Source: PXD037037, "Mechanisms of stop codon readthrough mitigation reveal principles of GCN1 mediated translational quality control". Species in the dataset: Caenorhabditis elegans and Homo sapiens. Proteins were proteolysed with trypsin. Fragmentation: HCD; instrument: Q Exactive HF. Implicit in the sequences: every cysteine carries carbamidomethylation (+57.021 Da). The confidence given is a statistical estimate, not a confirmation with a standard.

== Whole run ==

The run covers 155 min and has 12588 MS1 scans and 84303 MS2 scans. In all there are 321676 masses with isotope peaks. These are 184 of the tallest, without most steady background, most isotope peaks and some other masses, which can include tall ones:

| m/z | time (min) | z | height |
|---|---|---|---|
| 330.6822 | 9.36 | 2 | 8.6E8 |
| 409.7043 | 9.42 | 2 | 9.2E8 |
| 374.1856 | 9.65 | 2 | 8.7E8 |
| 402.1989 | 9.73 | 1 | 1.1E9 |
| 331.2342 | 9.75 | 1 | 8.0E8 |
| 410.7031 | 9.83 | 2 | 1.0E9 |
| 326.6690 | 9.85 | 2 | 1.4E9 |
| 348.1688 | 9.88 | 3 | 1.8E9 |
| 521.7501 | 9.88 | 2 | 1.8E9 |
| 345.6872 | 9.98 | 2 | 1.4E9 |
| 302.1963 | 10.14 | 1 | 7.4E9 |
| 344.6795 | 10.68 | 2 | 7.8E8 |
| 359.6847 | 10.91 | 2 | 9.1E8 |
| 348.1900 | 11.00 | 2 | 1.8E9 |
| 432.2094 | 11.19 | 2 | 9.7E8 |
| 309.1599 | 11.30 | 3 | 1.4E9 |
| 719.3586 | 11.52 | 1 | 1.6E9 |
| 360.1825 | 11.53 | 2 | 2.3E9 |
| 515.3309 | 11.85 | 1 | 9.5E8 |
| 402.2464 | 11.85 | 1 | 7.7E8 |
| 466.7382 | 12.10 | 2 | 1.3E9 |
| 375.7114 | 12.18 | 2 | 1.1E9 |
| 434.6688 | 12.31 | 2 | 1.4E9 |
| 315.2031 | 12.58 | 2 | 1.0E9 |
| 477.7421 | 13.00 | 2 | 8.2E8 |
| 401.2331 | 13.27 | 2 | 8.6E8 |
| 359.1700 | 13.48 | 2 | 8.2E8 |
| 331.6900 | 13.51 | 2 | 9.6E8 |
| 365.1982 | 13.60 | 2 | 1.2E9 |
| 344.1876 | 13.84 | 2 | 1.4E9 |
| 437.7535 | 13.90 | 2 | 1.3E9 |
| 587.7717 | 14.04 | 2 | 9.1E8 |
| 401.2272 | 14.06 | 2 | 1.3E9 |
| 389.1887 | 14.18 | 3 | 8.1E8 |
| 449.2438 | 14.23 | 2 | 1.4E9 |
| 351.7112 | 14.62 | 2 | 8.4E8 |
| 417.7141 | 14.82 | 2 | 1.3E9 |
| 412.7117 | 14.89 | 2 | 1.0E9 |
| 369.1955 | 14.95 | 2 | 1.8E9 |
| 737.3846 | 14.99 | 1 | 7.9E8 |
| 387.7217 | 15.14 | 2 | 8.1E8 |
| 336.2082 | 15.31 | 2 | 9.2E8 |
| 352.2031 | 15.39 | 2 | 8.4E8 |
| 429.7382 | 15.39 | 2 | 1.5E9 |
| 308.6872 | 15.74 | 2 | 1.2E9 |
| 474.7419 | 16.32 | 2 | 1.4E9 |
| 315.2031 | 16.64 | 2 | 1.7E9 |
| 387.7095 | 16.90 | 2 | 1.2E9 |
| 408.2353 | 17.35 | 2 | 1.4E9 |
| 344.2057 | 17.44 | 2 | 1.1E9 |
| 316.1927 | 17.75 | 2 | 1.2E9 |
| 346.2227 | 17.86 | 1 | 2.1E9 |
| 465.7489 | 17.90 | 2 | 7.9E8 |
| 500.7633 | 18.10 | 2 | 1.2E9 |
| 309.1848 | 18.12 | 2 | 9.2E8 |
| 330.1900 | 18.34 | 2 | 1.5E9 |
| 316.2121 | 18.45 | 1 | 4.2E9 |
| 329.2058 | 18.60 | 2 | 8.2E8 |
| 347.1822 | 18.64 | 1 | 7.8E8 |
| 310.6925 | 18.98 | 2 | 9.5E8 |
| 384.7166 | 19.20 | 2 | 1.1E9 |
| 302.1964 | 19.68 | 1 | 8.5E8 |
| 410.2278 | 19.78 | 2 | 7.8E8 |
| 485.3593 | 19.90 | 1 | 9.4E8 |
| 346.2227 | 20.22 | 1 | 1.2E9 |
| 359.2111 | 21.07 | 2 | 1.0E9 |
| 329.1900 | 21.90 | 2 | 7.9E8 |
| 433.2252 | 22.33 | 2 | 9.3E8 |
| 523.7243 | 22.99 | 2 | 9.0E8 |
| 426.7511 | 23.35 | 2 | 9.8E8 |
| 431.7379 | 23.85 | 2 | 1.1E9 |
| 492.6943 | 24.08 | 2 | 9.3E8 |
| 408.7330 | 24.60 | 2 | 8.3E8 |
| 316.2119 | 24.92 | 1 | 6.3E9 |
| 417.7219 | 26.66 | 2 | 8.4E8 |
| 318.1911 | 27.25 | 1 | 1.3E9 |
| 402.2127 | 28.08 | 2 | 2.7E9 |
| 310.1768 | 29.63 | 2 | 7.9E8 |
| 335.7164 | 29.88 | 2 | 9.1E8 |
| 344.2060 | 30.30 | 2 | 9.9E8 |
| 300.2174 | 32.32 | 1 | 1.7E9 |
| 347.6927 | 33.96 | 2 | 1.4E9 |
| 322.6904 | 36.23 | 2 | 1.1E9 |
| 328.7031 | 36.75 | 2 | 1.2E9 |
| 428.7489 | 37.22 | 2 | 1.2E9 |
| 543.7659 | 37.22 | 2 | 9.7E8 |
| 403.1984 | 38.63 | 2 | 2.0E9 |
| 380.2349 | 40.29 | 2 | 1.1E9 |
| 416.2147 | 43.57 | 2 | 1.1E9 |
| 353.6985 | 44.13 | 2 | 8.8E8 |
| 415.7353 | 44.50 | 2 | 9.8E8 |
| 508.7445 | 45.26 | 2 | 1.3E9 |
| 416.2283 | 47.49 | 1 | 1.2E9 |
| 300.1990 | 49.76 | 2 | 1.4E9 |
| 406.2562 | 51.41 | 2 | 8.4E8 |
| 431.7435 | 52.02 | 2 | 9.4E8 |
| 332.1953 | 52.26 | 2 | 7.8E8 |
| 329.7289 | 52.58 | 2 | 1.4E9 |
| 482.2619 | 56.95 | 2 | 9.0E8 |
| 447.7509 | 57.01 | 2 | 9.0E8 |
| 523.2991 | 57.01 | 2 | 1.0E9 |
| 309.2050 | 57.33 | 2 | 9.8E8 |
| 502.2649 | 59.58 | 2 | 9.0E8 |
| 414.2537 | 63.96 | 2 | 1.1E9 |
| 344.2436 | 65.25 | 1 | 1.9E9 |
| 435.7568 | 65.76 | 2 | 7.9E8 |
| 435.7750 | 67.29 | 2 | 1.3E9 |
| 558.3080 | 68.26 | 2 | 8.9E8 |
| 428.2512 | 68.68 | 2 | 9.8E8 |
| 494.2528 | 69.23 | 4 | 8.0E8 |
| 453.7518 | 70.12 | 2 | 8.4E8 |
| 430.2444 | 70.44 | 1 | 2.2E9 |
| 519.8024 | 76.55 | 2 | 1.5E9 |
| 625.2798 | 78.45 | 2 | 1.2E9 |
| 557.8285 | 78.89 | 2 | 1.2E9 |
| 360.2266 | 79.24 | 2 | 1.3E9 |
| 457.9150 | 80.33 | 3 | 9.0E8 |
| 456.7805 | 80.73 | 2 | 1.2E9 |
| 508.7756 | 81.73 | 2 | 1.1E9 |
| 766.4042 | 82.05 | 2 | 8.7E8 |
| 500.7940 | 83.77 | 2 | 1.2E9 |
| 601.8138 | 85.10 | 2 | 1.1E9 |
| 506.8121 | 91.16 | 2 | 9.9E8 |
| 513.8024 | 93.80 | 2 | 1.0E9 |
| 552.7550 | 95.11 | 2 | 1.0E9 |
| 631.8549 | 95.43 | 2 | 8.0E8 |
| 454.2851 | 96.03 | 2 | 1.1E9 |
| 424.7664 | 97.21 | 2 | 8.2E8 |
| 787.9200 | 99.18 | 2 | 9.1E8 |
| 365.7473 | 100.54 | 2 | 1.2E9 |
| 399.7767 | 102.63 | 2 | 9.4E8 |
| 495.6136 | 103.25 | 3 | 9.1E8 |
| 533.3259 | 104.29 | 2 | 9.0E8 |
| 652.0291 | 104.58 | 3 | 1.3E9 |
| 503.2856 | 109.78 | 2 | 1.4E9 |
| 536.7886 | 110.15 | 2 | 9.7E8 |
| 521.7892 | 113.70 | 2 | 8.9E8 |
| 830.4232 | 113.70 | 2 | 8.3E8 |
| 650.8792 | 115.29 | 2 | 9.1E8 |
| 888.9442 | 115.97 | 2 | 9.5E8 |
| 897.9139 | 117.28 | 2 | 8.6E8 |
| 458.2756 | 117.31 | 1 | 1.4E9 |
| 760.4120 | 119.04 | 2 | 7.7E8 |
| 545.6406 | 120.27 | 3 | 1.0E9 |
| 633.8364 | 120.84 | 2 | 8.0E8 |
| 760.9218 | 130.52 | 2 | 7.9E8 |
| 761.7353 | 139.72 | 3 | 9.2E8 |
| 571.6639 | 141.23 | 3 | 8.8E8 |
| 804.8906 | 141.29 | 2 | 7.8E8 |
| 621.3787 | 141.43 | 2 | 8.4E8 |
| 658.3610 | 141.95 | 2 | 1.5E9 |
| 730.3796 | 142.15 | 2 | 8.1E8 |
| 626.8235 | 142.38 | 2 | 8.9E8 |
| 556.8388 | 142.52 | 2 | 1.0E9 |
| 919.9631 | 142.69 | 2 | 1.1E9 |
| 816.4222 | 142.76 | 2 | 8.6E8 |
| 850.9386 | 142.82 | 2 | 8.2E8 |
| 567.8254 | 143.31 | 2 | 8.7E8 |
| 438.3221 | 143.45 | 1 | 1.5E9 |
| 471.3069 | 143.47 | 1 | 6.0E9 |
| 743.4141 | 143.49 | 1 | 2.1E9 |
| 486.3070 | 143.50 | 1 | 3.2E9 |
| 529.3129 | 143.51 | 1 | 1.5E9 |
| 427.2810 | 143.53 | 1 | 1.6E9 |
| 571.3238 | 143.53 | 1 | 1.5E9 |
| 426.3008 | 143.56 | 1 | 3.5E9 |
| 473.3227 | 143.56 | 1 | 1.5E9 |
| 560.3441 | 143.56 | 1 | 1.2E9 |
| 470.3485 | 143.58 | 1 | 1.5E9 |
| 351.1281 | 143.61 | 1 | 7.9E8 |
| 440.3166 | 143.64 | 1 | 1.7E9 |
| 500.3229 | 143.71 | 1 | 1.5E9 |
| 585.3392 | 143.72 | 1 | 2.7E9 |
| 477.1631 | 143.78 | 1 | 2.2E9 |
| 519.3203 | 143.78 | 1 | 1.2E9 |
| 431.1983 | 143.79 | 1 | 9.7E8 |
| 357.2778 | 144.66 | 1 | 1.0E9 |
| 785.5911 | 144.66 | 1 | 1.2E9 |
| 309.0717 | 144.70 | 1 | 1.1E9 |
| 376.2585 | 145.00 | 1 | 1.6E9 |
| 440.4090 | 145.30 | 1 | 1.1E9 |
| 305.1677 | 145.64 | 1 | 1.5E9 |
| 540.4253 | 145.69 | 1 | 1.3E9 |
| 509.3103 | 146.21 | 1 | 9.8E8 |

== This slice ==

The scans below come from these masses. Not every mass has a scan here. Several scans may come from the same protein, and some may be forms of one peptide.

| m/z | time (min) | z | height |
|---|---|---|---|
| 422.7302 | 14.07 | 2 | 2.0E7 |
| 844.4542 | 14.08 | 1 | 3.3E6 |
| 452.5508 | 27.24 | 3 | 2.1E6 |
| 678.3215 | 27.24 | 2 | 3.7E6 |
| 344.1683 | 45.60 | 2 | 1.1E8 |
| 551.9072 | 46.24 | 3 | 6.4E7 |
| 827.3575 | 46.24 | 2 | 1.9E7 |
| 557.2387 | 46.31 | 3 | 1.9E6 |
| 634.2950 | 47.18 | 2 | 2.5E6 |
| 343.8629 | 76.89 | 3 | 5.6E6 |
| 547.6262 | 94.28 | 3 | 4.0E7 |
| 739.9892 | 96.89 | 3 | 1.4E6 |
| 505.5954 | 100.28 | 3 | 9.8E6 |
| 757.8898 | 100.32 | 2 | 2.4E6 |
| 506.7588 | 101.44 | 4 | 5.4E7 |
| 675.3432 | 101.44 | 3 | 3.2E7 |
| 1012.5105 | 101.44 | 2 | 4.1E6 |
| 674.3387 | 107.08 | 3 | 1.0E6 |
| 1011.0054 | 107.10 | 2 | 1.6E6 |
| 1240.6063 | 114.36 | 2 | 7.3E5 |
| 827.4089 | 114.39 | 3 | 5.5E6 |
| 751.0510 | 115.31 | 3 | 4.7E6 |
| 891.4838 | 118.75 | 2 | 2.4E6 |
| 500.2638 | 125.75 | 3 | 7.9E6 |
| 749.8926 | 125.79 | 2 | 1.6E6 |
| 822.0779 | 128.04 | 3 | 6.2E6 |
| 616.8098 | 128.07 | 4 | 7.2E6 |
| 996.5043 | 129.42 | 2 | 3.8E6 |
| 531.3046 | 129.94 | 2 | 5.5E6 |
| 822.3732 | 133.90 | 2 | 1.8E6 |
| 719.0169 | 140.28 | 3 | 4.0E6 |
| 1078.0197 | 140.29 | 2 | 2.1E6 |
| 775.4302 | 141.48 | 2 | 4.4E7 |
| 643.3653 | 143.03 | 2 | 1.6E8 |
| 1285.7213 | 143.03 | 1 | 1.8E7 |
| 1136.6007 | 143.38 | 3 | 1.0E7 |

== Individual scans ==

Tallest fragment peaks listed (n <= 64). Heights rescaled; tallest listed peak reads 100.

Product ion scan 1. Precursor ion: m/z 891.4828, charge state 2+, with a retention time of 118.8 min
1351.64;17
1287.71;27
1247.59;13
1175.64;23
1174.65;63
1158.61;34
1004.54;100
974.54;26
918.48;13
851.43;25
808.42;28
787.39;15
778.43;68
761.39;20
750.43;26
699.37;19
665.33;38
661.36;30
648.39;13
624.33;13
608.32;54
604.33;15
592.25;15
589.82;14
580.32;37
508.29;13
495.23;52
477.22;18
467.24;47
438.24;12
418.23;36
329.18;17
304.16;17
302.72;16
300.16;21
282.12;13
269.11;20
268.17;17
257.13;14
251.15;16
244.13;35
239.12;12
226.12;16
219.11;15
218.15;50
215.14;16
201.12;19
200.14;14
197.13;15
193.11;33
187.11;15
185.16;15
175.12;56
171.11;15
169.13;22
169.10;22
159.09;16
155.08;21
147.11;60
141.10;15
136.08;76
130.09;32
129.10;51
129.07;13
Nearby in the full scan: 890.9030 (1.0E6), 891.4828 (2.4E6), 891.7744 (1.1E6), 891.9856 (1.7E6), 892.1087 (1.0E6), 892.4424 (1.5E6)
Peak labels: b2 = 129.07 | y1-H2O = 129.10 | y1-NH3 = 130.09 | y1 = 147.11 | int SV-H2O = 169.10 | int PV-CO = 169.13 | int LG = 171.11 | int SV = 187.11 | int PV = 197.13 | y2-H2O = 200.14 | y2-NH3 = 201.12 | y2 = 218.15 | int GSV-H2O = 226.12 | b3-H2O = 239.12 | int GSV = 244.13 | int HL = 251.15 | b3 = 257.13 | int GLP = 268.17 | int VAE = 300.16 | y3-H2O = 329.18 | y4 = 418.23 | b9 2+ = 438.24 | a5 = 467.24 | b5-H2O = 477.22 | b5 = 495.23 | a6 = 580.32 | b12 2+ = 589.82 | y6 = 604.33 | b6 = 608.32 | b13-H2O 2+ = 624.33 | y7 = 661.36 | b7 = 665.33 | a8 = 750.43 | b8-NH3 = 761.39 | b8 = 778.43 | y8 = 808.42 | b10 = 974.54 | y10 = 1004.54 | y12 = 1174.65 | y13 = 1287.71
Suggested sequence: AGQTHLGLPVFGSVAEAK (0.99)
Further peaks fit a co-eluting peptide: SGHIIVDEYQNTSAPGILSVGDDTGK, charge 3, m/z 891.77; its peaks: b3 = 282.12 | b5 = 508.29 | y6 = 592.25 | b8 = 851.43

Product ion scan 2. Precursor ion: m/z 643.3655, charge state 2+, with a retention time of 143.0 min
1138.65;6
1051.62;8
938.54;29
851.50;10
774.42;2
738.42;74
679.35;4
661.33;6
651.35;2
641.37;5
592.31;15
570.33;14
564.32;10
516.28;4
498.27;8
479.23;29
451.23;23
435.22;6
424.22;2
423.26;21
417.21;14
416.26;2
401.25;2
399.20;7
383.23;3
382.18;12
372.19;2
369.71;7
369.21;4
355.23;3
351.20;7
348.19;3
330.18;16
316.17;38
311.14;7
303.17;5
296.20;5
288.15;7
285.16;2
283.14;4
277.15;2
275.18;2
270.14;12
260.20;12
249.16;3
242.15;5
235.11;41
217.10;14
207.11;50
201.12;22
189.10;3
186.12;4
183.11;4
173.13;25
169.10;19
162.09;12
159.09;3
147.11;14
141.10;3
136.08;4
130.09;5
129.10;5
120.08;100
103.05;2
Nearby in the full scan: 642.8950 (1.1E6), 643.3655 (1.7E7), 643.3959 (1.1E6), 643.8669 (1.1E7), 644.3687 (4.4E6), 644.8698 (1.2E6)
Peak labels: imm F = 120.08 | y1-H2O = 129.10 | y1-NH3 = 130.09 | imm Y = 136.08 | int PA-CO = 141.10 | y1 = 147.11 | int PA = 169.10 | int SI-CO = 173.13 | int SI-H2O = 183.11 | int SI = 201.12 | a2 = 207.11 | b2-H2O = 217.10 | b2 = 235.11 | int YL-CO = 249.16 | y2 = 260.20 | int SIS-H2O = 270.14 | int YL = 277.15 | int FY-CO = 283.14 | int SIS = 288.15 | int FY = 311.14 | int PAF = 316.17 | b3-H2O = 330.18 | b3 = 348.19 | int SLPA = 369.21 | y6 2+ = 369.71 | int AFY = 382.18 | b4-H2O = 417.21 | y3 = 423.26 | b4 = 435.22 | int PAFY = 479.23 | y4 = 570.33 | int PAFYL = 592.31 | y5 = 641.37 | y6 = 738.42 | y7 = 851.50 | y8 = 938.54 | y9 = 1051.62 | y10 = 1138.65
Suggested sequence: FSISLPAFYLK (0.99)

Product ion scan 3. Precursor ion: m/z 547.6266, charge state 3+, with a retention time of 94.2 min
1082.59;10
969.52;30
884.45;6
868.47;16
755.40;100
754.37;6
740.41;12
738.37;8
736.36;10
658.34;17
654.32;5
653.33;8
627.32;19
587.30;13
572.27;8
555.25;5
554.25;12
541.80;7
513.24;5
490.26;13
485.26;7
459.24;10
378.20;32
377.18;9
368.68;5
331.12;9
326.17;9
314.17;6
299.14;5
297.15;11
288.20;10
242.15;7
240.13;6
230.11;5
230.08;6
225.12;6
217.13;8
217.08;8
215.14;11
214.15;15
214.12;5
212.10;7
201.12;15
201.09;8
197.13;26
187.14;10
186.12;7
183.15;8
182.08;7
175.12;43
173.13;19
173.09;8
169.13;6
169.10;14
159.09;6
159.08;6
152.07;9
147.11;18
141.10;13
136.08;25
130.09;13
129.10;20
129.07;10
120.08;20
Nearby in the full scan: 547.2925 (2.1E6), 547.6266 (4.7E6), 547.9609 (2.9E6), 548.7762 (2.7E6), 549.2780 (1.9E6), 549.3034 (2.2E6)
Peak labels: a2 = 173.13 | y1 = 175.12 | b2 = 201.12 | int GTA-H2O = 212.10 | int GTA = 230.11 | b3-H2O = 240.13 | y5 2+ = 314.17 | y3 = 377.18 | y8 2+ = 485.26 | y4 = 490.26 | y9 2+ = 541.80 | y5 = 627.32 | y6 = 740.41 | b8-H2O = 755.40 | y7 = 868.47 | b9-NH3 = 884.45 | y8 = 969.52 | y9 = 1082.59
Suggested sequence: LSGTAEITQLHLSDR (0.99)

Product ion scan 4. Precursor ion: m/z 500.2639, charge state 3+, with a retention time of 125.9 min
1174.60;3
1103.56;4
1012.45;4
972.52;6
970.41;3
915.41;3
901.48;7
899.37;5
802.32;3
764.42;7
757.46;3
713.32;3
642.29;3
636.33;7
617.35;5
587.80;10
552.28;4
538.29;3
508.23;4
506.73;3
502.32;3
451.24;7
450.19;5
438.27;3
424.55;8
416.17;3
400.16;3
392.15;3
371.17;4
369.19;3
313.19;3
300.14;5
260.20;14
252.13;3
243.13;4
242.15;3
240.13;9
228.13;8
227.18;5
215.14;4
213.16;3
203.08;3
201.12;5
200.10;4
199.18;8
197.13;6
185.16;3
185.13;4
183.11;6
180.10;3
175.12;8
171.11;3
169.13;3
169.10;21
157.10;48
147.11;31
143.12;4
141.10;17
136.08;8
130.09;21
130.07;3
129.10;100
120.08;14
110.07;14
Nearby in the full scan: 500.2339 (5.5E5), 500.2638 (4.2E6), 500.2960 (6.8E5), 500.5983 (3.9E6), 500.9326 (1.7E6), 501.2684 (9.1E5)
Peak labels: imm H = 110.07 | imm F = 120.08 | a2 = 129.10 | y1-NH3 = 130.09 | int AP-CO = 141.10 | int VA-CO = 143.12 | y1 = 147.11 | b2 = 157.10 | int AP = 169.10 | int VA = 171.11 | int LL-CO = 199.18 | int AM = 203.08 | int EL-CO = 215.14 | int LL = 227.18 | b3 = 228.13 | int APA = 240.13 | int EL = 243.13 | y2 = 260.20 | int PAM = 300.14 | int APAM = 371.17 | int FDE = 392.15 | int HFD = 400.16 | y11 3+ = 424.55 | y7 2+ = 451.24 | y4 = 502.32 | int PAMAH = 508.23 | y9 2+ = 552.28 | y10 2+ = 587.80 | y5 = 617.35 | y11 2+ = 636.33 | y6 = 764.42 | y7 = 901.48 | y8 = 972.52 | y9 = 1103.56 | y10 = 1174.60
Suggested sequence: GVAPAMAHFDELLK (0.99)

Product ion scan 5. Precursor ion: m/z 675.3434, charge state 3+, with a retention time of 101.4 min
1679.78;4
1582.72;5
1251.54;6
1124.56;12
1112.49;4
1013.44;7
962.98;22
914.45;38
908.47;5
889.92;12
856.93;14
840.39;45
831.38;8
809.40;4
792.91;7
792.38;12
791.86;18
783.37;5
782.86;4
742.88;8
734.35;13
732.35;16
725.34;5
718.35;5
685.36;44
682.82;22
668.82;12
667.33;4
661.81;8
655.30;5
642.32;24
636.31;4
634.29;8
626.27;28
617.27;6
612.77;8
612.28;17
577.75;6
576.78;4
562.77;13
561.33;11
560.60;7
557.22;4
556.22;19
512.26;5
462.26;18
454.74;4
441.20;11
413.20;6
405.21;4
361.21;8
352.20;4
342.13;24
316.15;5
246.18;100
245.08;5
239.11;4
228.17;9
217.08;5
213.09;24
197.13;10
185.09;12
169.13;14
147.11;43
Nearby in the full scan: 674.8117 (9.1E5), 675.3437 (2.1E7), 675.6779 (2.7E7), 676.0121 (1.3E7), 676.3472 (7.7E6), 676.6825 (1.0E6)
Peak labels: y1 = 147.11 | a2 = 169.13 | int PD-CO = 185.09 | b2 = 197.13 | int PD = 213.09 | int DT = 217.08 | y2-H2O = 228.17 | int TH = 239.11 | int DE = 245.08 | y2 = 246.18 | int VTD = 316.15 | int PDE = 342.13 | int THL = 352.20 | y3 = 361.21 | a4 = 413.20 | b4 = 441.20 | y4 = 462.26 | int PDEVD = 556.22 | y5 = 561.33 | y16 3+ = 642.32 | b6 = 655.30 | y11 2+ = 685.36 | b12 2+ = 732.35 | y12 2+ = 742.88 | y14 2+ = 856.93 | b15 2+ = 889.92 | y15 2+ = 914.45 | y16 2+ = 962.98 | b9 = 1112.49
Suggested sequence: VPDEVDWRDTHLVTDVK (0.99)

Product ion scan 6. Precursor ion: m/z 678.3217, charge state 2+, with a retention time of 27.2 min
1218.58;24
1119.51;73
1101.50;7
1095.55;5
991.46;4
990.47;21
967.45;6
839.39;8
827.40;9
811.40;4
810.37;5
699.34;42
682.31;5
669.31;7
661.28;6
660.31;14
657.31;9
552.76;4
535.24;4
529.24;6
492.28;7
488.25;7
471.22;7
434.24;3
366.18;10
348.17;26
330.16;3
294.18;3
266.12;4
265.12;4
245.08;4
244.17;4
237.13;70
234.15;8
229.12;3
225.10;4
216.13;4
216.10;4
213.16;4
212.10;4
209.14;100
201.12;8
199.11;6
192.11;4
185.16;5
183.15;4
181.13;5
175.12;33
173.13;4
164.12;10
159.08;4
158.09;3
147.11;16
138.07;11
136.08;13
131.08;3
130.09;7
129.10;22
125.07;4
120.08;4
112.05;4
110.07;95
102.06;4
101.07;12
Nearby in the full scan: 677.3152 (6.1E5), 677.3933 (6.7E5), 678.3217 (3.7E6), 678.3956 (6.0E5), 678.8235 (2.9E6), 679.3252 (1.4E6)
Peak labels: imm Q = 101.07 | imm E = 102.06 | imm H = 110.07 | imm Y = 136.08 | y1-NH3 = 158.09 | y1 = 175.12 | int VE-CO = 201.12 | a2 = 209.14 | int PN = 212.10 | int VE = 229.12 | b2 = 237.13 | b3-H2O = 348.17 | b3 = 366.18 | y4-NH3 = 471.22 | y4 = 488.25 | b4 = 529.24 | b5 = 657.31 | y6-NH3 = 682.31 | y6 = 699.34 | y7-NH3 = 810.37 | y7 = 827.40 | y8 = 990.47 | y9-H2O = 1101.50 | y9 = 1119.51 | y10 = 1218.58
Suggested sequence: HVEYQPNPSER (0.99)

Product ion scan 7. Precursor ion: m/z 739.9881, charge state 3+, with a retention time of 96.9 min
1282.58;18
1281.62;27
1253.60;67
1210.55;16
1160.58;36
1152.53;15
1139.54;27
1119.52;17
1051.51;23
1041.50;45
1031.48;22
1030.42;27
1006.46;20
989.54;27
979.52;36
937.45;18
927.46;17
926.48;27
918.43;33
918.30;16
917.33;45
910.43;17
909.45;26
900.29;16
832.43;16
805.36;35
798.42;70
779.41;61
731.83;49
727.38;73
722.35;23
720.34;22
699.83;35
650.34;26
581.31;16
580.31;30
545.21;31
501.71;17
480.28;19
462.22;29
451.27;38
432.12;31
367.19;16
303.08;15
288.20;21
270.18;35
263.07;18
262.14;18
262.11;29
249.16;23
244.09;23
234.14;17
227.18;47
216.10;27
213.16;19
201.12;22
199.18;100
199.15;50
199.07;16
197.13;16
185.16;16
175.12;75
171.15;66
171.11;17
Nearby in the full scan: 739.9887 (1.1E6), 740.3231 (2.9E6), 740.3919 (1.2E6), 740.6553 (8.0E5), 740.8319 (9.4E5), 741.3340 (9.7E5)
Peak labels: y1 = 175.12 | y2 = 288.20 | y3 = 451.27 | y4 = 580.31 | y12-NH3 2+ = 699.83 | y5 = 727.38 | y6 = 798.42 | y7-NH3 = 909.45 | y7 = 926.48 | b10 = 1030.42 | y8 = 1041.50
Suggested sequence: YGNHGCNGGLM[Oxidation]DQAFEYIR (0.99)

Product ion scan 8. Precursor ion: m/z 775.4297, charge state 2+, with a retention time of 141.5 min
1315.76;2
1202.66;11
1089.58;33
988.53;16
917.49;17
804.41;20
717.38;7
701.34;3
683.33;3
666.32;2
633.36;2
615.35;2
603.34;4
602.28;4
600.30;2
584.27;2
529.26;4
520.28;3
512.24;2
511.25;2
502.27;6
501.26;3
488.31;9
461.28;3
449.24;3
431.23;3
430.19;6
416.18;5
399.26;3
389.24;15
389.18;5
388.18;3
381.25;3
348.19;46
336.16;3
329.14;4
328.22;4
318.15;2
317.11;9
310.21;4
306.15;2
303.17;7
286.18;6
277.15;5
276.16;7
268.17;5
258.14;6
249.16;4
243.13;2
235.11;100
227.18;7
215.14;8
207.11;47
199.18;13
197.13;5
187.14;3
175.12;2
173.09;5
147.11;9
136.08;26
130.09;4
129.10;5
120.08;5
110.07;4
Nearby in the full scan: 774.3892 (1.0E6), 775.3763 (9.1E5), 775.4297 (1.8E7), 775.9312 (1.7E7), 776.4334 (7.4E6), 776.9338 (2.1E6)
Peak labels: y1-H2O = 129.10 | y1-NH3 = 130.09 | imm Y = 136.08 | y1 = 147.11 | int TA = 173.09 | int IT-CO = 187.14 | int IT-H2O = 197.13 | int LI-CO = 199.18 | a2 = 207.11 | int IT = 215.14 | int LI = 227.18 | b2 = 235.11 | int LE = 243.13 | int YL-CO = 249.16 | y2-H2O = 258.14 | int ITA-H2O = 268.17 | y2 = 276.16 | int YL = 277.15 | int ITA = 286.18 | int LIT-H2O = 310.21 | int SND = 317.11 | int LIT = 328.22 | int NDV = 329.14 | b3 = 348.19 | y3 = 389.24 | int LITA = 399.26 | int SNDV = 416.18 | int LSND = 430.19 | b4 = 461.28 | y4 = 488.31 | y5 = 603.34 | b6-H2O = 615.35 | b6 = 633.36 | y6 = 717.38 | y7 = 804.41 | y8 = 917.49 | y9 = 988.53 | y10 = 1089.58 | y11 = 1202.66 | y12 = 1315.76
Suggested sequence: AYLITALSNDVLEK (0.99)

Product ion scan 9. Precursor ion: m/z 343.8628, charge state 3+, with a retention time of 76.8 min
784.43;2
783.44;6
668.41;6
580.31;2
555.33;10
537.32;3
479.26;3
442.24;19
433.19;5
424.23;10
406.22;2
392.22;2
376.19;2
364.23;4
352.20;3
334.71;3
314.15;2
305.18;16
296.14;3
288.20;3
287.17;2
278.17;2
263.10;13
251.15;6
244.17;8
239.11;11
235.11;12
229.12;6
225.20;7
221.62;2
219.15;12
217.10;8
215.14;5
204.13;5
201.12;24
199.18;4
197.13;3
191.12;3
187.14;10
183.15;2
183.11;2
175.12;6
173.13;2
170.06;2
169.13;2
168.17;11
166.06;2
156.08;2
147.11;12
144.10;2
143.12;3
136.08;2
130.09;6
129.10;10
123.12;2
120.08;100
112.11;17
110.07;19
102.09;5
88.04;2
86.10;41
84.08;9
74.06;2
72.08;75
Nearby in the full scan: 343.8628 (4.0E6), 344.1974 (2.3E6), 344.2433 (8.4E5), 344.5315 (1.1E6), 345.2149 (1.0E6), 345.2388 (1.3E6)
Peak labels: imm V = 72.08 | y1 2+ = 74.06 | imm K-NH3 = 84.08 | imm L/I = 86.10 | imm D = 88.04 | imm H = 110.07 | imm F = 120.08 | y1-H2O = 129.10 | y1-NH3 = 130.09 | y1 = 147.11 | int DL-CO = 201.12 | y2 = 204.13 | a2 = 219.15 | y4 2+ = 221.62 | int DL = 229.12 | int FD-CO = 235.11 | int HT = 239.11 | int IH = 251.15 | int FD = 263.10 | y5 2+ = 278.17 | y3-H2O = 287.17 | int HTG = 296.14 | y3 = 305.18 | y6 2+ = 334.71 | int IHT = 352.20 | int LIH = 364.23 | int FDL = 376.19 | y7 2+ = 392.22 | y4-H2O = 424.23 | y4 = 442.24 | int DLIH = 479.26 | y5-H2O = 537.32 | y5 = 555.33 | y6 = 668.41 | y7 = 783.44
Suggested sequence: VFDLIHTGK (0.99)

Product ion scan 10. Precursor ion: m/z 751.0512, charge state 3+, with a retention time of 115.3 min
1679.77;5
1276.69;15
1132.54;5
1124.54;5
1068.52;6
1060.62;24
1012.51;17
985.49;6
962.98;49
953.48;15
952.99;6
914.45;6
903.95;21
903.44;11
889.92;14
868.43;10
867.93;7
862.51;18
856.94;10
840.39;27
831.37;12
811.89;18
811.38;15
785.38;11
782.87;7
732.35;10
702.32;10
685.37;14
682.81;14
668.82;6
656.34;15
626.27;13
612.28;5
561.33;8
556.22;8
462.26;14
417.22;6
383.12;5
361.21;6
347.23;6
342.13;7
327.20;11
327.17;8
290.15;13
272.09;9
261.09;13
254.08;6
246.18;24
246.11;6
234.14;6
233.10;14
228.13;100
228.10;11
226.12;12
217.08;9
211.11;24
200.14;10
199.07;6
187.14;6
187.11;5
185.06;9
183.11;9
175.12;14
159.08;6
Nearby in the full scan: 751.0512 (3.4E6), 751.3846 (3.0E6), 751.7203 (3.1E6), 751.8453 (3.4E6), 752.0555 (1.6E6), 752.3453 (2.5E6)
Against scan 5, the neutral mass is about 227.12 Da heavier. Shared peaks include scan 5's y2, y3, y4, y5, y11 2+, y14 2+, y15 2+ and y16 2+.
Peak labels: a2 = 200.14 | b2-NH3 = 211.11 | b2 = 228.13 | y2 = 246.18 | b3 = 327.20 | int PDE = 342.13 | y3 = 361.21 | y4 = 462.26 | int PDEVD = 556.22 | y5 = 561.33 | y11 2+ = 685.37 | y14 2+ = 856.94 | y15 2+ = 914.45 | y16 2+ = 962.98 | y17 2+ = 1012.51
Suggested sequence: VQVPDEVDWRDTHLVTDVK (0.99)

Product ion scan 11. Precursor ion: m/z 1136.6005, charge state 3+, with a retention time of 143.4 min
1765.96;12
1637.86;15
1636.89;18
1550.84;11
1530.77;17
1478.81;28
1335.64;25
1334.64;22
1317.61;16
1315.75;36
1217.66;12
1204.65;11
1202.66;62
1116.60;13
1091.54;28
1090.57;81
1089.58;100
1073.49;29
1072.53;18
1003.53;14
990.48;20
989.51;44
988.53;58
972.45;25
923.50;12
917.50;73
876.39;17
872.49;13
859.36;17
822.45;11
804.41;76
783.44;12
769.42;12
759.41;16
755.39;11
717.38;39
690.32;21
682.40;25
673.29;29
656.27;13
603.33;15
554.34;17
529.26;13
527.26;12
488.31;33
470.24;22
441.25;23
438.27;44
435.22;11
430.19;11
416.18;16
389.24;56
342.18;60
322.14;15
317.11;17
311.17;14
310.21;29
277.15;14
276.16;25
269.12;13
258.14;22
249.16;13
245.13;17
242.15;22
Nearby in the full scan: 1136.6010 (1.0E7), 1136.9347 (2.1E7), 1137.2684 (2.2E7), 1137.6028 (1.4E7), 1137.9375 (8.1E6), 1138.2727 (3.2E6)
Relative to scan 8, the neutral mass is about 1857.93 Da heavier. Recurring here: that scan's y5, y6, y7, y8, y9, y10, y11 and y12.
Peak labels: int LQ = 242.15 | int PF = 245.13 | int YL-CO = 249.16 | y2-H2O = 258.14 | y2 = 276.16 | int YL = 277.15 | int PVL = 310.21 | int SND = 317.11 | int SAY = 322.14 | b3 = 342.18 | y3 = 389.24 | int SNDV = 416.18 | int SAYL = 435.22 | int PVLQ = 438.27 | int PFPV = 441.25 | b4 = 470.24 | y4 = 488.31 | b5 = 527.26 | int PFPVL = 554.34 | y5 = 603.33 | b6-NH3 = 673.29 | int PFPVLQ = 682.40 | b6 = 690.32 | y6 = 717.38 | y7 = 804.41 | b8-NH3 = 859.36 | b8 = 876.39 | y8 = 917.50 | b9-NH3 = 972.45 | y9 = 988.53 | b10-NH3 = 1073.49 | y10 = 1089.58 | y11 = 1202.66 | y12 = 1315.75 | b12-NH3 = 1317.61 | b12 = 1334.64 | b12 M+1 = 1335.64 | y13 = 1478.81 | b14 = 1530.77 | y15 = 1636.89
Suggested sequence: NNLQGYGEITPFPVLQSAYLITALSNDVLEK (0.99)

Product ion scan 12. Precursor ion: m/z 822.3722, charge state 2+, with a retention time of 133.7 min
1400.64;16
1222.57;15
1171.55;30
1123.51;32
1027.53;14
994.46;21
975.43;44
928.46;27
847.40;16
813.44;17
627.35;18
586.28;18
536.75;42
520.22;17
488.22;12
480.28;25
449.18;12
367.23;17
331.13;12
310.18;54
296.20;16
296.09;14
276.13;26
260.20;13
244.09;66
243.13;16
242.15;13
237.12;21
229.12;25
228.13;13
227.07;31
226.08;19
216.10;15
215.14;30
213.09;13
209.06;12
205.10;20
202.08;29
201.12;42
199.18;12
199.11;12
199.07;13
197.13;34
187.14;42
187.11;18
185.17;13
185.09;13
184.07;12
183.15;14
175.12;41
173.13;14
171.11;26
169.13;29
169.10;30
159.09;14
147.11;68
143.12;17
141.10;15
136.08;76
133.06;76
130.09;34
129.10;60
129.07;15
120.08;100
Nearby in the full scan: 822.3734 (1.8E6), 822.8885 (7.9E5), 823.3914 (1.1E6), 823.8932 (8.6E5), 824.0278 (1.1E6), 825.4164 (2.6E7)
Peak labels: imm F = 120.08 | y1-H2O = 129.10 | y1-NH3 = 130.09 | imm Y = 136.08 | y1 = 147.11 | imm W = 159.09 | a2 = 216.10 | b2-H2O = 226.08 | b2-NH3 = 227.07 | b2 = 244.09 | y2 = 310.18 | b3 = 331.13 | int DWF = 449.18 | y4 = 480.28 | int DWFA = 520.22 | y5 = 627.35 | y6 = 813.44 | y7 = 928.46 | y8 = 1027.53 | y12 = 1400.64
Suggested sequence: DQSGNDVDWFAVYK (0.99)
Further peaks fit a co-eluting peptide: GFAFVEFSEEAGAQR, charge 2, m/z 822.89; its peaks: y1 = 175.12 | b2 = 205.10 | b3 = 276.13 | y9 = 994.46 | y10 = 1123.51 | y11 = 1222.57

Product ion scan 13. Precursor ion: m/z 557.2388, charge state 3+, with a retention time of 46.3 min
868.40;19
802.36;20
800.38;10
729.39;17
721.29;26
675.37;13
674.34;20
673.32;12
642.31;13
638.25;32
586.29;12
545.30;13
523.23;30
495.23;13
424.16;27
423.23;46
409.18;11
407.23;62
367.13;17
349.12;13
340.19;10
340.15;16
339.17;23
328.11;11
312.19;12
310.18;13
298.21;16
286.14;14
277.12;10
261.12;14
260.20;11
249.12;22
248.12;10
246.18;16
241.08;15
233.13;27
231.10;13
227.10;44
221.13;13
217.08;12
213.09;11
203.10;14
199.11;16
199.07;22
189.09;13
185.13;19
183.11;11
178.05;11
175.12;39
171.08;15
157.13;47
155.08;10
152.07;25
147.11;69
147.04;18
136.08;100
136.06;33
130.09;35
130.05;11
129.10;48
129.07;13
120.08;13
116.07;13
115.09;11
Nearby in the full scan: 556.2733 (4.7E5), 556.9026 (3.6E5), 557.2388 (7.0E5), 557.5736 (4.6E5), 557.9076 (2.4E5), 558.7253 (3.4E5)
Peak labels: y1-H2O = 129.10 | y1-NH3 = 130.09 | imm Y = 136.08 | y1 = 147.11 | y2 = 310.18 | b3-H2O = 349.12 | b3 = 367.13 | int HGVD = 409.18 | y3 = 423.23 | b4 = 424.16 | a5 = 495.23 | b5 = 523.23 | y4 = 586.29 | b6 = 638.25 | y5 = 673.32 | b7-H2O = 721.29 | y6 = 802.36
Suggested sequence: DNHGVDTEESYP[Oxidation]YK (0.75)

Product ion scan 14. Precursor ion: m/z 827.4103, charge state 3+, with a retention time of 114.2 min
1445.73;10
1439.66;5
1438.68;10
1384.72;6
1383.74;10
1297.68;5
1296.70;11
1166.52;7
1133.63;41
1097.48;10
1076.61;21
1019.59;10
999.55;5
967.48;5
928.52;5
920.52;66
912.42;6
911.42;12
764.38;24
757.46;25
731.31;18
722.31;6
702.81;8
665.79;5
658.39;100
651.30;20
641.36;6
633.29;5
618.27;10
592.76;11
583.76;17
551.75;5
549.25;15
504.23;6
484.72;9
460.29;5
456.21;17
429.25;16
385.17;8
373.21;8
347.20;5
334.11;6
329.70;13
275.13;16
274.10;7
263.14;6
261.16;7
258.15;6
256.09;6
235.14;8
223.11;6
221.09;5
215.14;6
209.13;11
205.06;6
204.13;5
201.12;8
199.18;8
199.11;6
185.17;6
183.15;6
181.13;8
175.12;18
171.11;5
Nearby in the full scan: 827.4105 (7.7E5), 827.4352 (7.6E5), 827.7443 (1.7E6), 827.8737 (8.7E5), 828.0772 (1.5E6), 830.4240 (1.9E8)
Peak labels: int PT-CO = 171.11 | y1 = 175.12 | int PT = 199.11 | int M[Oxidation]G = 205.06 | int TL = 215.14 | int YG = 221.09 | int VY-CO = 235.14 | int GES-H2O = 256.09 | int VY = 263.14 | int GES = 274.10 | b2 = 275.13 | y6 2+ = 329.70 | int M[Oxidation]GE = 334.11 | y3 = 347.20 | b3-H2O = 385.17 | b7 2+ = 456.21 | y4 = 460.29 | b8 2+ = 484.72 | b4 = 504.23 | b9 2+ = 549.25 | b10-H2O 2+ = 583.76 | b10 2+ = 592.76 | b5-H2O = 633.29 | y6-NH3 = 641.36 | b5 = 651.30 | y6 = 658.39 | b11-NH3 2+ = 665.79 | b12 2+ = 702.81 | b13-H2O 2+ = 722.31 | b13 2+ = 731.31 | y7 = 757.46 | b6 = 764.38 | b7 = 911.42 | y8 = 920.52 | y9 = 1019.59 | y10 = 1076.61 | b9 = 1097.48 | y11 = 1133.63 | b10-H2O = 1166.52 | y12 = 1296.70 | y13 = 1383.74
Suggested sequence: HHQTFIM[Oxidation]GESYGGVYVPTLTAR (0.99)

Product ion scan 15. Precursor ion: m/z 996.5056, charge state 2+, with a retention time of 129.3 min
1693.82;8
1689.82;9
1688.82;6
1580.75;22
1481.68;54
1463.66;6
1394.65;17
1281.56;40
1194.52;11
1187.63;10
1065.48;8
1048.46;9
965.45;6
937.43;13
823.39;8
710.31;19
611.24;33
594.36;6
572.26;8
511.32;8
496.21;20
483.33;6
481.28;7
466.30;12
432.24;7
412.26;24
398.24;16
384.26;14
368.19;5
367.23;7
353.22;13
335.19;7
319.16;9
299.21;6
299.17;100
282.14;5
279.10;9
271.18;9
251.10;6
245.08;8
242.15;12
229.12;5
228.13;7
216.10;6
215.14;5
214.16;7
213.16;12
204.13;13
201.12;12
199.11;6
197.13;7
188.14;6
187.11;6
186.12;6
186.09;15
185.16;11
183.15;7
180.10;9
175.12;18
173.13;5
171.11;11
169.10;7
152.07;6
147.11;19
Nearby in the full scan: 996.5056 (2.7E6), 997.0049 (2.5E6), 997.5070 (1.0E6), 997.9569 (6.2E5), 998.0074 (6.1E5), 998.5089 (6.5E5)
Peak labels: -
Suggested sequence: no reliable match

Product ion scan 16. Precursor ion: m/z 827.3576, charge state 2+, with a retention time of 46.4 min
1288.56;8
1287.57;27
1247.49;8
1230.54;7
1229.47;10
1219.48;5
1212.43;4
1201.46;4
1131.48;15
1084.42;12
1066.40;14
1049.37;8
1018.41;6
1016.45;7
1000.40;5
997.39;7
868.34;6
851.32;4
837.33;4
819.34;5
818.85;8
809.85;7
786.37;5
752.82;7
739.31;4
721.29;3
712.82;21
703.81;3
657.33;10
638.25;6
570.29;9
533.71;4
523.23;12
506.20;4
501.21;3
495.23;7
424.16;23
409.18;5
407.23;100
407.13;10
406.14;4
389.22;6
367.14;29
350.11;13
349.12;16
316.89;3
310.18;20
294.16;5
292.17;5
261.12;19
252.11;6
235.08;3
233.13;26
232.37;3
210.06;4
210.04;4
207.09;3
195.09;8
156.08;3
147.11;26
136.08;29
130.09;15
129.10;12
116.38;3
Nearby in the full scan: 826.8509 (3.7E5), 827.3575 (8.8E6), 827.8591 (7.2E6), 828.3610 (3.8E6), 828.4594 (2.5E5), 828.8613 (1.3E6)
Peak labels: y1-H2O = 129.10 | y1-NH3 = 130.09 | imm Y = 136.08 | y1 = 147.11 | int HG = 195.09 | int YP-CO = 233.13 | int NH = 252.11 | int YP = 261.12 | y2-H2O = 292.17 | int HGV = 294.16 | y2 = 310.18 | b3-H2O = 349.12 | b3-NH3 = 350.11 | b3 = 367.14 | y3-H2O = 389.22 | b4-H2O = 406.14 | b4-NH3 = 407.13 | y3 = 407.23 | int HGVD = 409.18 | b4 = 424.16 | a5 = 495.23 | b5-NH3 = 506.20 | b5 = 523.23 | b10-H2O 2+ = 533.71 | y4 = 570.29 | b6 = 638.25 | y5 = 657.33 | y12-H2O 2+ = 703.81 | y12 2+ = 712.82 | b7-H2O = 721.29 | y6 = 786.37 | parent-NH3 2+ = 818.85 | b8-NH3 = 851.32 | b8 = 868.34 | b9 = 997.39 | y8 = 1016.45 | b10-H2O = 1066.40 | b10 = 1084.42 | y9 = 1131.48 | a11 = 1219.48 | b11-H2O = 1229.47 | b11 = 1247.49 | y11 = 1287.57
Suggested sequence: DNHGVDTEESYPYK (0.99)

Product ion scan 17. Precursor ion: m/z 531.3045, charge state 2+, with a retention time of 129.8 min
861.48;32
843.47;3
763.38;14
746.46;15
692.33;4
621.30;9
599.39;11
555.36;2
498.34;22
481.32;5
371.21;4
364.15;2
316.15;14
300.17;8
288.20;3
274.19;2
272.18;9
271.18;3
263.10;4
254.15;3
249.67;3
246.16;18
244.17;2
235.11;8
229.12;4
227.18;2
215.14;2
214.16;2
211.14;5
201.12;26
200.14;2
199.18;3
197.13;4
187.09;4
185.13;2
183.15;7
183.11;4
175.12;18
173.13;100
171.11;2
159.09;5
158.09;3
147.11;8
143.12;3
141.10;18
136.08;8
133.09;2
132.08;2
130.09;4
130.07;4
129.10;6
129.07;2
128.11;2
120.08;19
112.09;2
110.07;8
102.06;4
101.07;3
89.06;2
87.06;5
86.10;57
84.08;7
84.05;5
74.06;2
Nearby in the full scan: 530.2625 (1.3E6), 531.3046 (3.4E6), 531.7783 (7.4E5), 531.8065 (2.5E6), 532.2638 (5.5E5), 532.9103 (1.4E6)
Peak labels: imm T = 74.06 | imm L/I = 86.10 | imm R-NH3 = 112.09 | imm F = 120.08 | y1-NH3 = 158.09 | a2 = 173.13 | y1 = 175.12 | b2-H2O = 183.11 | int PI-CO = 183.15 | int IL-CO = 199.18 | b2 = 201.12 | int PI = 211.14 | int IL = 227.18 | int LD = 229.12 | int DF-CO = 235.11 | y4 2+ = 249.67 | int DF = 263.10 | y2-NH3 = 271.18 | y2 = 288.20 | b3 = 316.15 | int DFT = 364.15 | y4-NH3 = 481.32 | y4 = 498.34 | y5 = 599.39 | y6 = 746.46 | y7-H2O = 843.47 | y7 = 861.48
Suggested sequence: SLDFTPILR (0.99)

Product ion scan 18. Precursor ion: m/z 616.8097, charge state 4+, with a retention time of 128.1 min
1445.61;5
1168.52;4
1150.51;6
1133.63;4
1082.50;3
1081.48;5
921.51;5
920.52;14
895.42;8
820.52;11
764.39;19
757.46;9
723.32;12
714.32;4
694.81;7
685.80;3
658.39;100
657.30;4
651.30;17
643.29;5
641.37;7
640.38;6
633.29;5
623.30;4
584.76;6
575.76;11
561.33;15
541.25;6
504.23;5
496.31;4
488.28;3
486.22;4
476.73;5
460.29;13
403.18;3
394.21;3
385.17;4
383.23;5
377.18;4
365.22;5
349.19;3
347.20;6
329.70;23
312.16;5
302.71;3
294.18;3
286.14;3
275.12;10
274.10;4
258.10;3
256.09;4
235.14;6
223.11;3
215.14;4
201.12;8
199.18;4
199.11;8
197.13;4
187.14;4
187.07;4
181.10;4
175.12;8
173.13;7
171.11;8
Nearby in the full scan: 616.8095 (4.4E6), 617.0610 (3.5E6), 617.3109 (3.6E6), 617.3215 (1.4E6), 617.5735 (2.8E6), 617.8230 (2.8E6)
Relative to scan 14, the neutral mass is about 16.00 Da lighter. Recurring here: that scan's y1, y3, y4, y6, y6 2+, y7, y8 and y11. Moved by the same mass, divided by the ion's charge: scan 14's b7 to 895.42, b8 2+ to 476.73, b9 to 1081.48, b9 2+ to 541.25, b10 2+ to 584.76.
Peak labels: int PT-CO = 171.11 | y1 = 175.12 | int PT-H2O = 181.10 | int GE = 187.07 | int TL-CO = 187.14 | int VP = 197.13 | int PT = 199.11 | int TL = 215.14 | int GES-H2O = 256.09 | int GES = 274.10 | b2 = 275.12 | y6 2+ = 329.70 | y3 = 347.20 | int QTF = 377.18 | b3-H2O = 385.17 | b3 = 403.18 | y4 = 460.29 | b8 2+ = 476.73 | b4-H2O = 486.22 | b4 = 504.23 | b9 2+ = 541.25 | y5 = 561.33 | b10-H2O 2+ = 575.76 | b10 2+ = 584.76 | a5 = 623.30 | b5-H2O = 633.29 | y6-H2O = 640.38 | y6-NH3 = 641.37 | b5 = 651.30 | b11-H2O 2+ = 657.30 | y6 = 658.39 | b12-H2O 2+ = 685.80 | b12 2+ = 694.81 | b13-H2O 2+ = 714.32 | b13 2+ = 723.32 | y7 = 757.46 | b6 = 764.39 | b7 = 895.42 | y8 = 920.52 | b9 = 1081.48 | y11 = 1133.63 | b10-H2O = 1150.51 | b10 = 1168.52 | b13 = 1445.61
Suggested sequence: HHQTFIMGESYGGVYVPTLTAR (0.99)

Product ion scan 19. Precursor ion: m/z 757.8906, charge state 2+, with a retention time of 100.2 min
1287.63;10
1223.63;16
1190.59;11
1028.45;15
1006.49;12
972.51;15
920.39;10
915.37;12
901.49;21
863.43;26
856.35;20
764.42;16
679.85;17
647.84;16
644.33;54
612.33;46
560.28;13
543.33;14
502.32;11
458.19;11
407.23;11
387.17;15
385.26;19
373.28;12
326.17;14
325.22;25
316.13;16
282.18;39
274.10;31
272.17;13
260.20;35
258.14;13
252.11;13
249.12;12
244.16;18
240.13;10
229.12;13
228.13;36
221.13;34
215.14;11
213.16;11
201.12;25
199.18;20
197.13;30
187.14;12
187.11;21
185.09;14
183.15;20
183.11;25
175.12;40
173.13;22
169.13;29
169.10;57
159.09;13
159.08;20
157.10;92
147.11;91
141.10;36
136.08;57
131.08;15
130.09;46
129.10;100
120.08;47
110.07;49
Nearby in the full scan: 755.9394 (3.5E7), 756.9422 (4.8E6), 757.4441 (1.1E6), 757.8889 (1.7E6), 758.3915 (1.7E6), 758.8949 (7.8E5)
Compared with scan 4, the neutral mass is about 16.00 Da heavier. Shared peaks include scan 4's b2, b3, y1, y2, y4, y6, y7 and y8. Moved by the same mass, divided by the ion's charge: scan 4's y9 2+ to 560.28, y10 to 1190.59, y11 2+ to 644.33.
Peak labels: imm H = 110.07 | imm F = 120.08 | a2 = 129.10 | y1-NH3 = 130.09 | int AP-CO = 141.10 | y1 = 147.11 | b2 = 157.10 | int AP = 169.10 | b3 = 228.13 | int APA = 240.13 | y2 = 260.20 | int PAM[Oxidation] = 316.13 | y3 = 373.28 | int APAM[Oxidation] = 387.17 | y4 = 502.32 | y9 2+ = 560.28 | y11-CH4SO 2+ = 612.33 | y11 2+ = 644.33 | y12-CH4SO 2+ = 647.84 | y12 2+ = 679.85 | y6 = 764.42 | y7 = 901.49 | y8 = 972.51 | y10 = 1190.59 | y11 = 1287.63
Suggested sequence: GVAPAM[Oxidation]AHFDELLK (0.99)

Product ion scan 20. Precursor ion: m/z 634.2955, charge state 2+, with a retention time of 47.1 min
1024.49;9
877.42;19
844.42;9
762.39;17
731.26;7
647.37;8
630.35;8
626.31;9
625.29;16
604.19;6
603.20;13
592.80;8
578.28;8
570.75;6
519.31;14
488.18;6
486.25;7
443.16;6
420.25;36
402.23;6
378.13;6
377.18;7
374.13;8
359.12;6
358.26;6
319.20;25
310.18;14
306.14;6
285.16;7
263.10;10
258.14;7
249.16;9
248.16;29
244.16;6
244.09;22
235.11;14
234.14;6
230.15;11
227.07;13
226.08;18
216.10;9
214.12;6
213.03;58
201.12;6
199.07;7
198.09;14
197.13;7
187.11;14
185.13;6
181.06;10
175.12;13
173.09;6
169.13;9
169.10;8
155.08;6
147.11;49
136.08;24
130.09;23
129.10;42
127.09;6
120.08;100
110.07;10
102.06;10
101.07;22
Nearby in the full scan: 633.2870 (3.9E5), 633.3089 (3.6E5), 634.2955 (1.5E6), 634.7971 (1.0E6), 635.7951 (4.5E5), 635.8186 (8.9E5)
Peak labels: a1 = 101.07 | imm F = 120.08 | y1-H2O = 129.10 | y1-NH3 = 130.09 | y1 = 147.11 | int TA-H2O = 155.08 | int TA = 173.09 | int VT = 201.12 | a2 = 216.10 | b2-H2O = 226.08 | b2-NH3 = 227.07 | y2-H2O = 230.15 | int DF-CO = 235.11 | b2 = 244.09 | y2 = 248.16 | int DF = 263.10 | y3 = 319.20 | int DDQ = 359.12 | b3-NH3 = 374.13 | int DFD = 378.13 | y4-H2O = 402.23 | y4 = 420.25 | b4-H2O = 488.18 | y5 = 519.31 | b5-H2O = 603.20 | b5-NH3 = 604.19 | parent-H2O 2+ = 625.29 | y6-NH3 = 630.35 | y6 = 647.37 | b6-H2O = 731.26 | y7 = 762.39 | y8 = 877.42 | y9 = 1024.49
Suggested sequence: QDFDDQVTATK (0.99)

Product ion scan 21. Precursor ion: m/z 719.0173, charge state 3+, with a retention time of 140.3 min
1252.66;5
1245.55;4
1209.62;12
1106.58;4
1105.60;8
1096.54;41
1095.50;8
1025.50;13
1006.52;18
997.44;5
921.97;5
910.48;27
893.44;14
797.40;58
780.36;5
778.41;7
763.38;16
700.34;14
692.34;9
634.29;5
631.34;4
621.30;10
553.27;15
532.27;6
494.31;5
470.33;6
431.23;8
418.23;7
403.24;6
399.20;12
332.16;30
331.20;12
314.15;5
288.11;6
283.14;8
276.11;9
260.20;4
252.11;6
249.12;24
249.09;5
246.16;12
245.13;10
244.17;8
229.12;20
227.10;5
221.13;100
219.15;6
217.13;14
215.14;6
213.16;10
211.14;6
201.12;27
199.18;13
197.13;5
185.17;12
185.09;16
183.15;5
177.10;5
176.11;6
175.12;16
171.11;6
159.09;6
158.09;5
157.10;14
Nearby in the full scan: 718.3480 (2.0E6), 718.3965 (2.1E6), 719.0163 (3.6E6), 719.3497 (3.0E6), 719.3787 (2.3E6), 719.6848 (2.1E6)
Peak labels: y1-NH3 = 158.09 | int GL = 171.11 | y1 = 175.12 | int LP-CO = 183.15 | int DL-CO = 201.12 | int LP = 211.14 | int PF-CO = 217.13 | a2 = 221.13 | int DL = 229.12 | int PF = 245.13 | b2 = 249.12 | int NH = 252.11 | int PFS-H2O = 314.15 | int PFS = 332.16 | y6 2+ = 399.20 | y4 = 553.27 | y5 = 700.34 | y6-NH3 = 780.36 | y6 = 797.40 | y7-NH3 = 893.44 | y7 = 910.48 | y8 = 1025.50 | y9 = 1096.54 | y10 = 1209.62 | b11 = 1245.55
Suggested sequence: TFEM[Oxidation]GLNHIADLPFSQYR (0.99)

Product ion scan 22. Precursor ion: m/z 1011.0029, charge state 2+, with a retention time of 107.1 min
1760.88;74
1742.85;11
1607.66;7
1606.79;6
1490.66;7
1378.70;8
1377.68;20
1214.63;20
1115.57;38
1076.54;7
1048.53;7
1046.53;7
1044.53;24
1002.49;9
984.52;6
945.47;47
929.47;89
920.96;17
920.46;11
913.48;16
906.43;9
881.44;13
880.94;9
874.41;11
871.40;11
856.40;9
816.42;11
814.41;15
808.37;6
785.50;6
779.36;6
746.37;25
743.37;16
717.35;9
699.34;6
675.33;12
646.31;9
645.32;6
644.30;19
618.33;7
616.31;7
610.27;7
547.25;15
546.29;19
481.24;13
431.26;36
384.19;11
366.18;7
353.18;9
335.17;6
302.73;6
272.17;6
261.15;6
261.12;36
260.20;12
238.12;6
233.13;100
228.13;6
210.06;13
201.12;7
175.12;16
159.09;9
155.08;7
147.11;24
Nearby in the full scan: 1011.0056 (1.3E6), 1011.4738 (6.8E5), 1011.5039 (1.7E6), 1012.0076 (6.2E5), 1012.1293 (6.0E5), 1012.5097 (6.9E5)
Peak labels: y1 = 147.11 | int PG = 155.08 | int NL = 228.13 | a2 = 233.13 | y2 = 260.20 | b2 = 261.12 | int PPGT = 353.18 | int PGTQ = 384.19 | y4 = 431.26 | int PPGTQ = 481.24 | y5 = 546.29 | int PGTQY = 547.25 | a6 = 616.31 | b6 = 644.30 | y6 = 675.33 | y7 = 746.37 | y8-H2O = 856.40 | y8 = 874.41 | y17 2+ = 880.94 | y17 2+ M+1 = 881.44 | b8 = 906.43 | y18-H2O 2+ = 920.46 | y18-NH3 2+ = 920.96 | y18 2+ = 929.47 | y9 = 945.47 | parent-NH3 2+ = 1002.49 | y10 = 1044.53 | b10 = 1076.54 | y11 = 1115.57 | y12 = 1214.63 | y13 = 1377.68 | y15 = 1606.79 | y17-H2O = 1742.85 | y17 = 1760.88
Suggested sequence: YPPGTQYVAVAQAEDGNLK (0.99)

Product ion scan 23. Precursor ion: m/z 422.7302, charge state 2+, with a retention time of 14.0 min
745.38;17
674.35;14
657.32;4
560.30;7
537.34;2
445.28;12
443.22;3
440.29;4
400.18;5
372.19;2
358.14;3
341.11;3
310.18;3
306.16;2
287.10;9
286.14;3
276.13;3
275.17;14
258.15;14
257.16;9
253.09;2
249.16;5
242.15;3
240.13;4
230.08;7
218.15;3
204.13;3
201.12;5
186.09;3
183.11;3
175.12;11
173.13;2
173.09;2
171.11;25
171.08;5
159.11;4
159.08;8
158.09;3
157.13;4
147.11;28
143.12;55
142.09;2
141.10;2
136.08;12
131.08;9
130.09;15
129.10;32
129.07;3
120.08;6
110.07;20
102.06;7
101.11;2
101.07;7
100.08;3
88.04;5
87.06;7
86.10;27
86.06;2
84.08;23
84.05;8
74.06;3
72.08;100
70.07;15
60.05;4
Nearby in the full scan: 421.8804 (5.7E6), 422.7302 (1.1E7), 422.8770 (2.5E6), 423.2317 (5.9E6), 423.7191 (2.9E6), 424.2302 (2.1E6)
Peak labels: imm V = 72.08 | imm Q-NH3 = 84.05 | imm K-NH3 = 84.08 | imm L/I = 86.10 | imm N = 87.06 | imm D = 88.04 | imm Q = 101.07 | imm K = 101.11 | y1-H2O = 129.10 | y1-NH3 = 130.09 | a2 = 143.12 | y1 = 147.11 | int AN-CO = 158.09 | b2 = 171.11 | int AN = 186.09 | int ND = 230.08 | int LQ = 242.15 | a3 = 257.16 | y2-NH3 = 258.15 | y2 = 275.17 | int DGL = 286.14 | int NDG = 287.10 | int ANDG = 358.14 | a4 = 372.19 | b4 = 400.18 | y4 = 445.28 | y5 = 560.30 | y6-NH3 = 657.32 | y6 = 674.35 | y7 = 745.38
Suggested sequence: VANDGLQK (0.99)

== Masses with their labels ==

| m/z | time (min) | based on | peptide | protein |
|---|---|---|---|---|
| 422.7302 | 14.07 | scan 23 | VANDGLQK | BPI1 domain-containing protein (H9G2Z8) |
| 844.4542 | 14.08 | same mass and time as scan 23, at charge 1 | VANDGLQK | BPI1 domain-containing protein (H9G2Z8) |
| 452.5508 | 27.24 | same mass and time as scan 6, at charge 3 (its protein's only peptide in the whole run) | HVEYQPNPSER | let-23 (rests on one peptide) |
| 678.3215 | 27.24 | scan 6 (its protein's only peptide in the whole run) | HVEYQPNPSER | let-23 (rests on one peptide) |
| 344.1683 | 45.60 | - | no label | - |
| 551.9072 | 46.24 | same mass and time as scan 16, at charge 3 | DNHGVDTEESYPYK | cpl-1 |
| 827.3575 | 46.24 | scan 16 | DNHGVDTEESYPYK | cpl-1 |
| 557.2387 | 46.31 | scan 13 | DNHGVDTEESYP[Oxidation]YK (uncertain) | cpl-1, if the peptide is right |
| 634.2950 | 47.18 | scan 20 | QDFDDQVTATK | CUB-like domain-containing protein (Q9XUA9) |
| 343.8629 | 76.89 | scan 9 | VFDLIHTGK | ATP-dependent RNA helicase DDX1 (Q9N341) |
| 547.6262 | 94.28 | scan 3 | LSGTAEITQLHLSDR | BPI1 domain-containing protein (H9G2Z8) |
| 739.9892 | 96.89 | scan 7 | YGNHGCNGGLM[Oxidation]DQAFEYIR | cpl-1 |
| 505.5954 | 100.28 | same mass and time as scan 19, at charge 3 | GVAPAM[Oxidation]AHFDELLK | ctsa-1.1 |
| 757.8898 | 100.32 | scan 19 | GVAPAM[Oxidation]AHFDELLK | ctsa-1.1 |
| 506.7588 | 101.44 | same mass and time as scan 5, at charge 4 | VPDEVDWRDTHLVTDVK | cpl-1 |
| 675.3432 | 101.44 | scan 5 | VPDEVDWRDTHLVTDVK | cpl-1 |
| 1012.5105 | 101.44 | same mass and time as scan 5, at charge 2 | VPDEVDWRDTHLVTDVK | cpl-1 |
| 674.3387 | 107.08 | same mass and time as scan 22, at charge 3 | YPPGTQYVAVAQAEDGNLK | ATP-dependent RNA helicase DDX1 (Q9N341) |
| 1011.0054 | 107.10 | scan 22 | YPPGTQYVAVAQAEDGNLK | ATP-dependent RNA helicase DDX1 (Q9N341) |
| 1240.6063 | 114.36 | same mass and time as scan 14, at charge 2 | HHQTFIM[Oxidation]GESYGGVYVPTLTAR | ctsa-1.1 |
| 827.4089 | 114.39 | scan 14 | HHQTFIM[Oxidation]GESYGGVYVPTLTAR | ctsa-1.1 |
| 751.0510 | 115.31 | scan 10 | VQVPDEVDWRDTHLVTDVK | cpl-1 |
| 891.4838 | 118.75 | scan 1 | AGQTHLGLPVFGSVAEAK | sucl-2 |
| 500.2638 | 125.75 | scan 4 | GVAPAMAHFDELLK | ctsa-1.1 |
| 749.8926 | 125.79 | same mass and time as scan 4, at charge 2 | GVAPAMAHFDELLK | ctsa-1.1 |
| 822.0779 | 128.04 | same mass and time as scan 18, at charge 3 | HHQTFIMGESYGGVYVPTLTAR | ctsa-1.1 |
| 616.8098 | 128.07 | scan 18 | HHQTFIMGESYGGVYVPTLTAR | ctsa-1.1 |
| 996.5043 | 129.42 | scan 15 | no label | - |
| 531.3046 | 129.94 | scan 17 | SLDFTPILR | CUB-like domain-containing protein (Q9XUA9) |
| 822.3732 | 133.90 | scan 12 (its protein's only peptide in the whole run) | DQSGNDVDWFAVYK | nuc-1 (rests on one peptide) |
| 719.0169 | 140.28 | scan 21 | TFEM[Oxidation]GLNHIADLPFSQYR | cpl-1 |
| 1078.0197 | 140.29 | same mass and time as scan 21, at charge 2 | TFEM[Oxidation]GLNHIADLPFSQYR | cpl-1 |
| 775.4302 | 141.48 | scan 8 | AYLITALSNDVLEK | dod-19 |
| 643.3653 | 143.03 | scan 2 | FSISLPAFYLK | dod-19 |
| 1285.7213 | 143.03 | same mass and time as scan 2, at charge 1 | FSISLPAFYLK | dod-19 |
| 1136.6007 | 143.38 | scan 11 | NNLQGYGEITPFPVLQSAYLITALSNDVLEK | dod-19 |

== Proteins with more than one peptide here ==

- Scans 2, 8 and 11: 3 peptides of IgGFc_binding domain-containing protein (dod-19, O61874). These scans cover residues 76-106 and 213-223 of its 406 residues.
- Scans 3 and 23: 2 peptides of BPI1 domain-containing protein (CELE_F10D11.6, H9G2Z8). These scans cover residues 723-737 and 762-769 of its 817 residues.
- Scans 4, 14, 18 and 19: 2 peptides of Serine carboxypeptidase ctsa-1.1 (ctsa-1.1, P52717). These scans cover residues 153-174 and 286-299 of its 469 residues.
- Scans 5, 7, 10, 16 and 21: 5 peptides of Cathepsin L-like (cpl-1, O45734). These scans cover residues 75-92, 118-136 and 179-211 of its 337 residues. Scan 13 may belong here too.
- Scans 9 and 22: 2 peptides of ATP-dependent RNA helicase DDX1 (CELE_Y55F3BR.1, Q9N341). These scans cover residues 249-267 and 345-353 of its 728 residues.
- Scans 17 and 20: 2 peptides of CUB-like domain-containing protein (CELE_ZK896.4, Q9XUA9). These scans cover residues 184-192 and 380-390 of its 485 residues.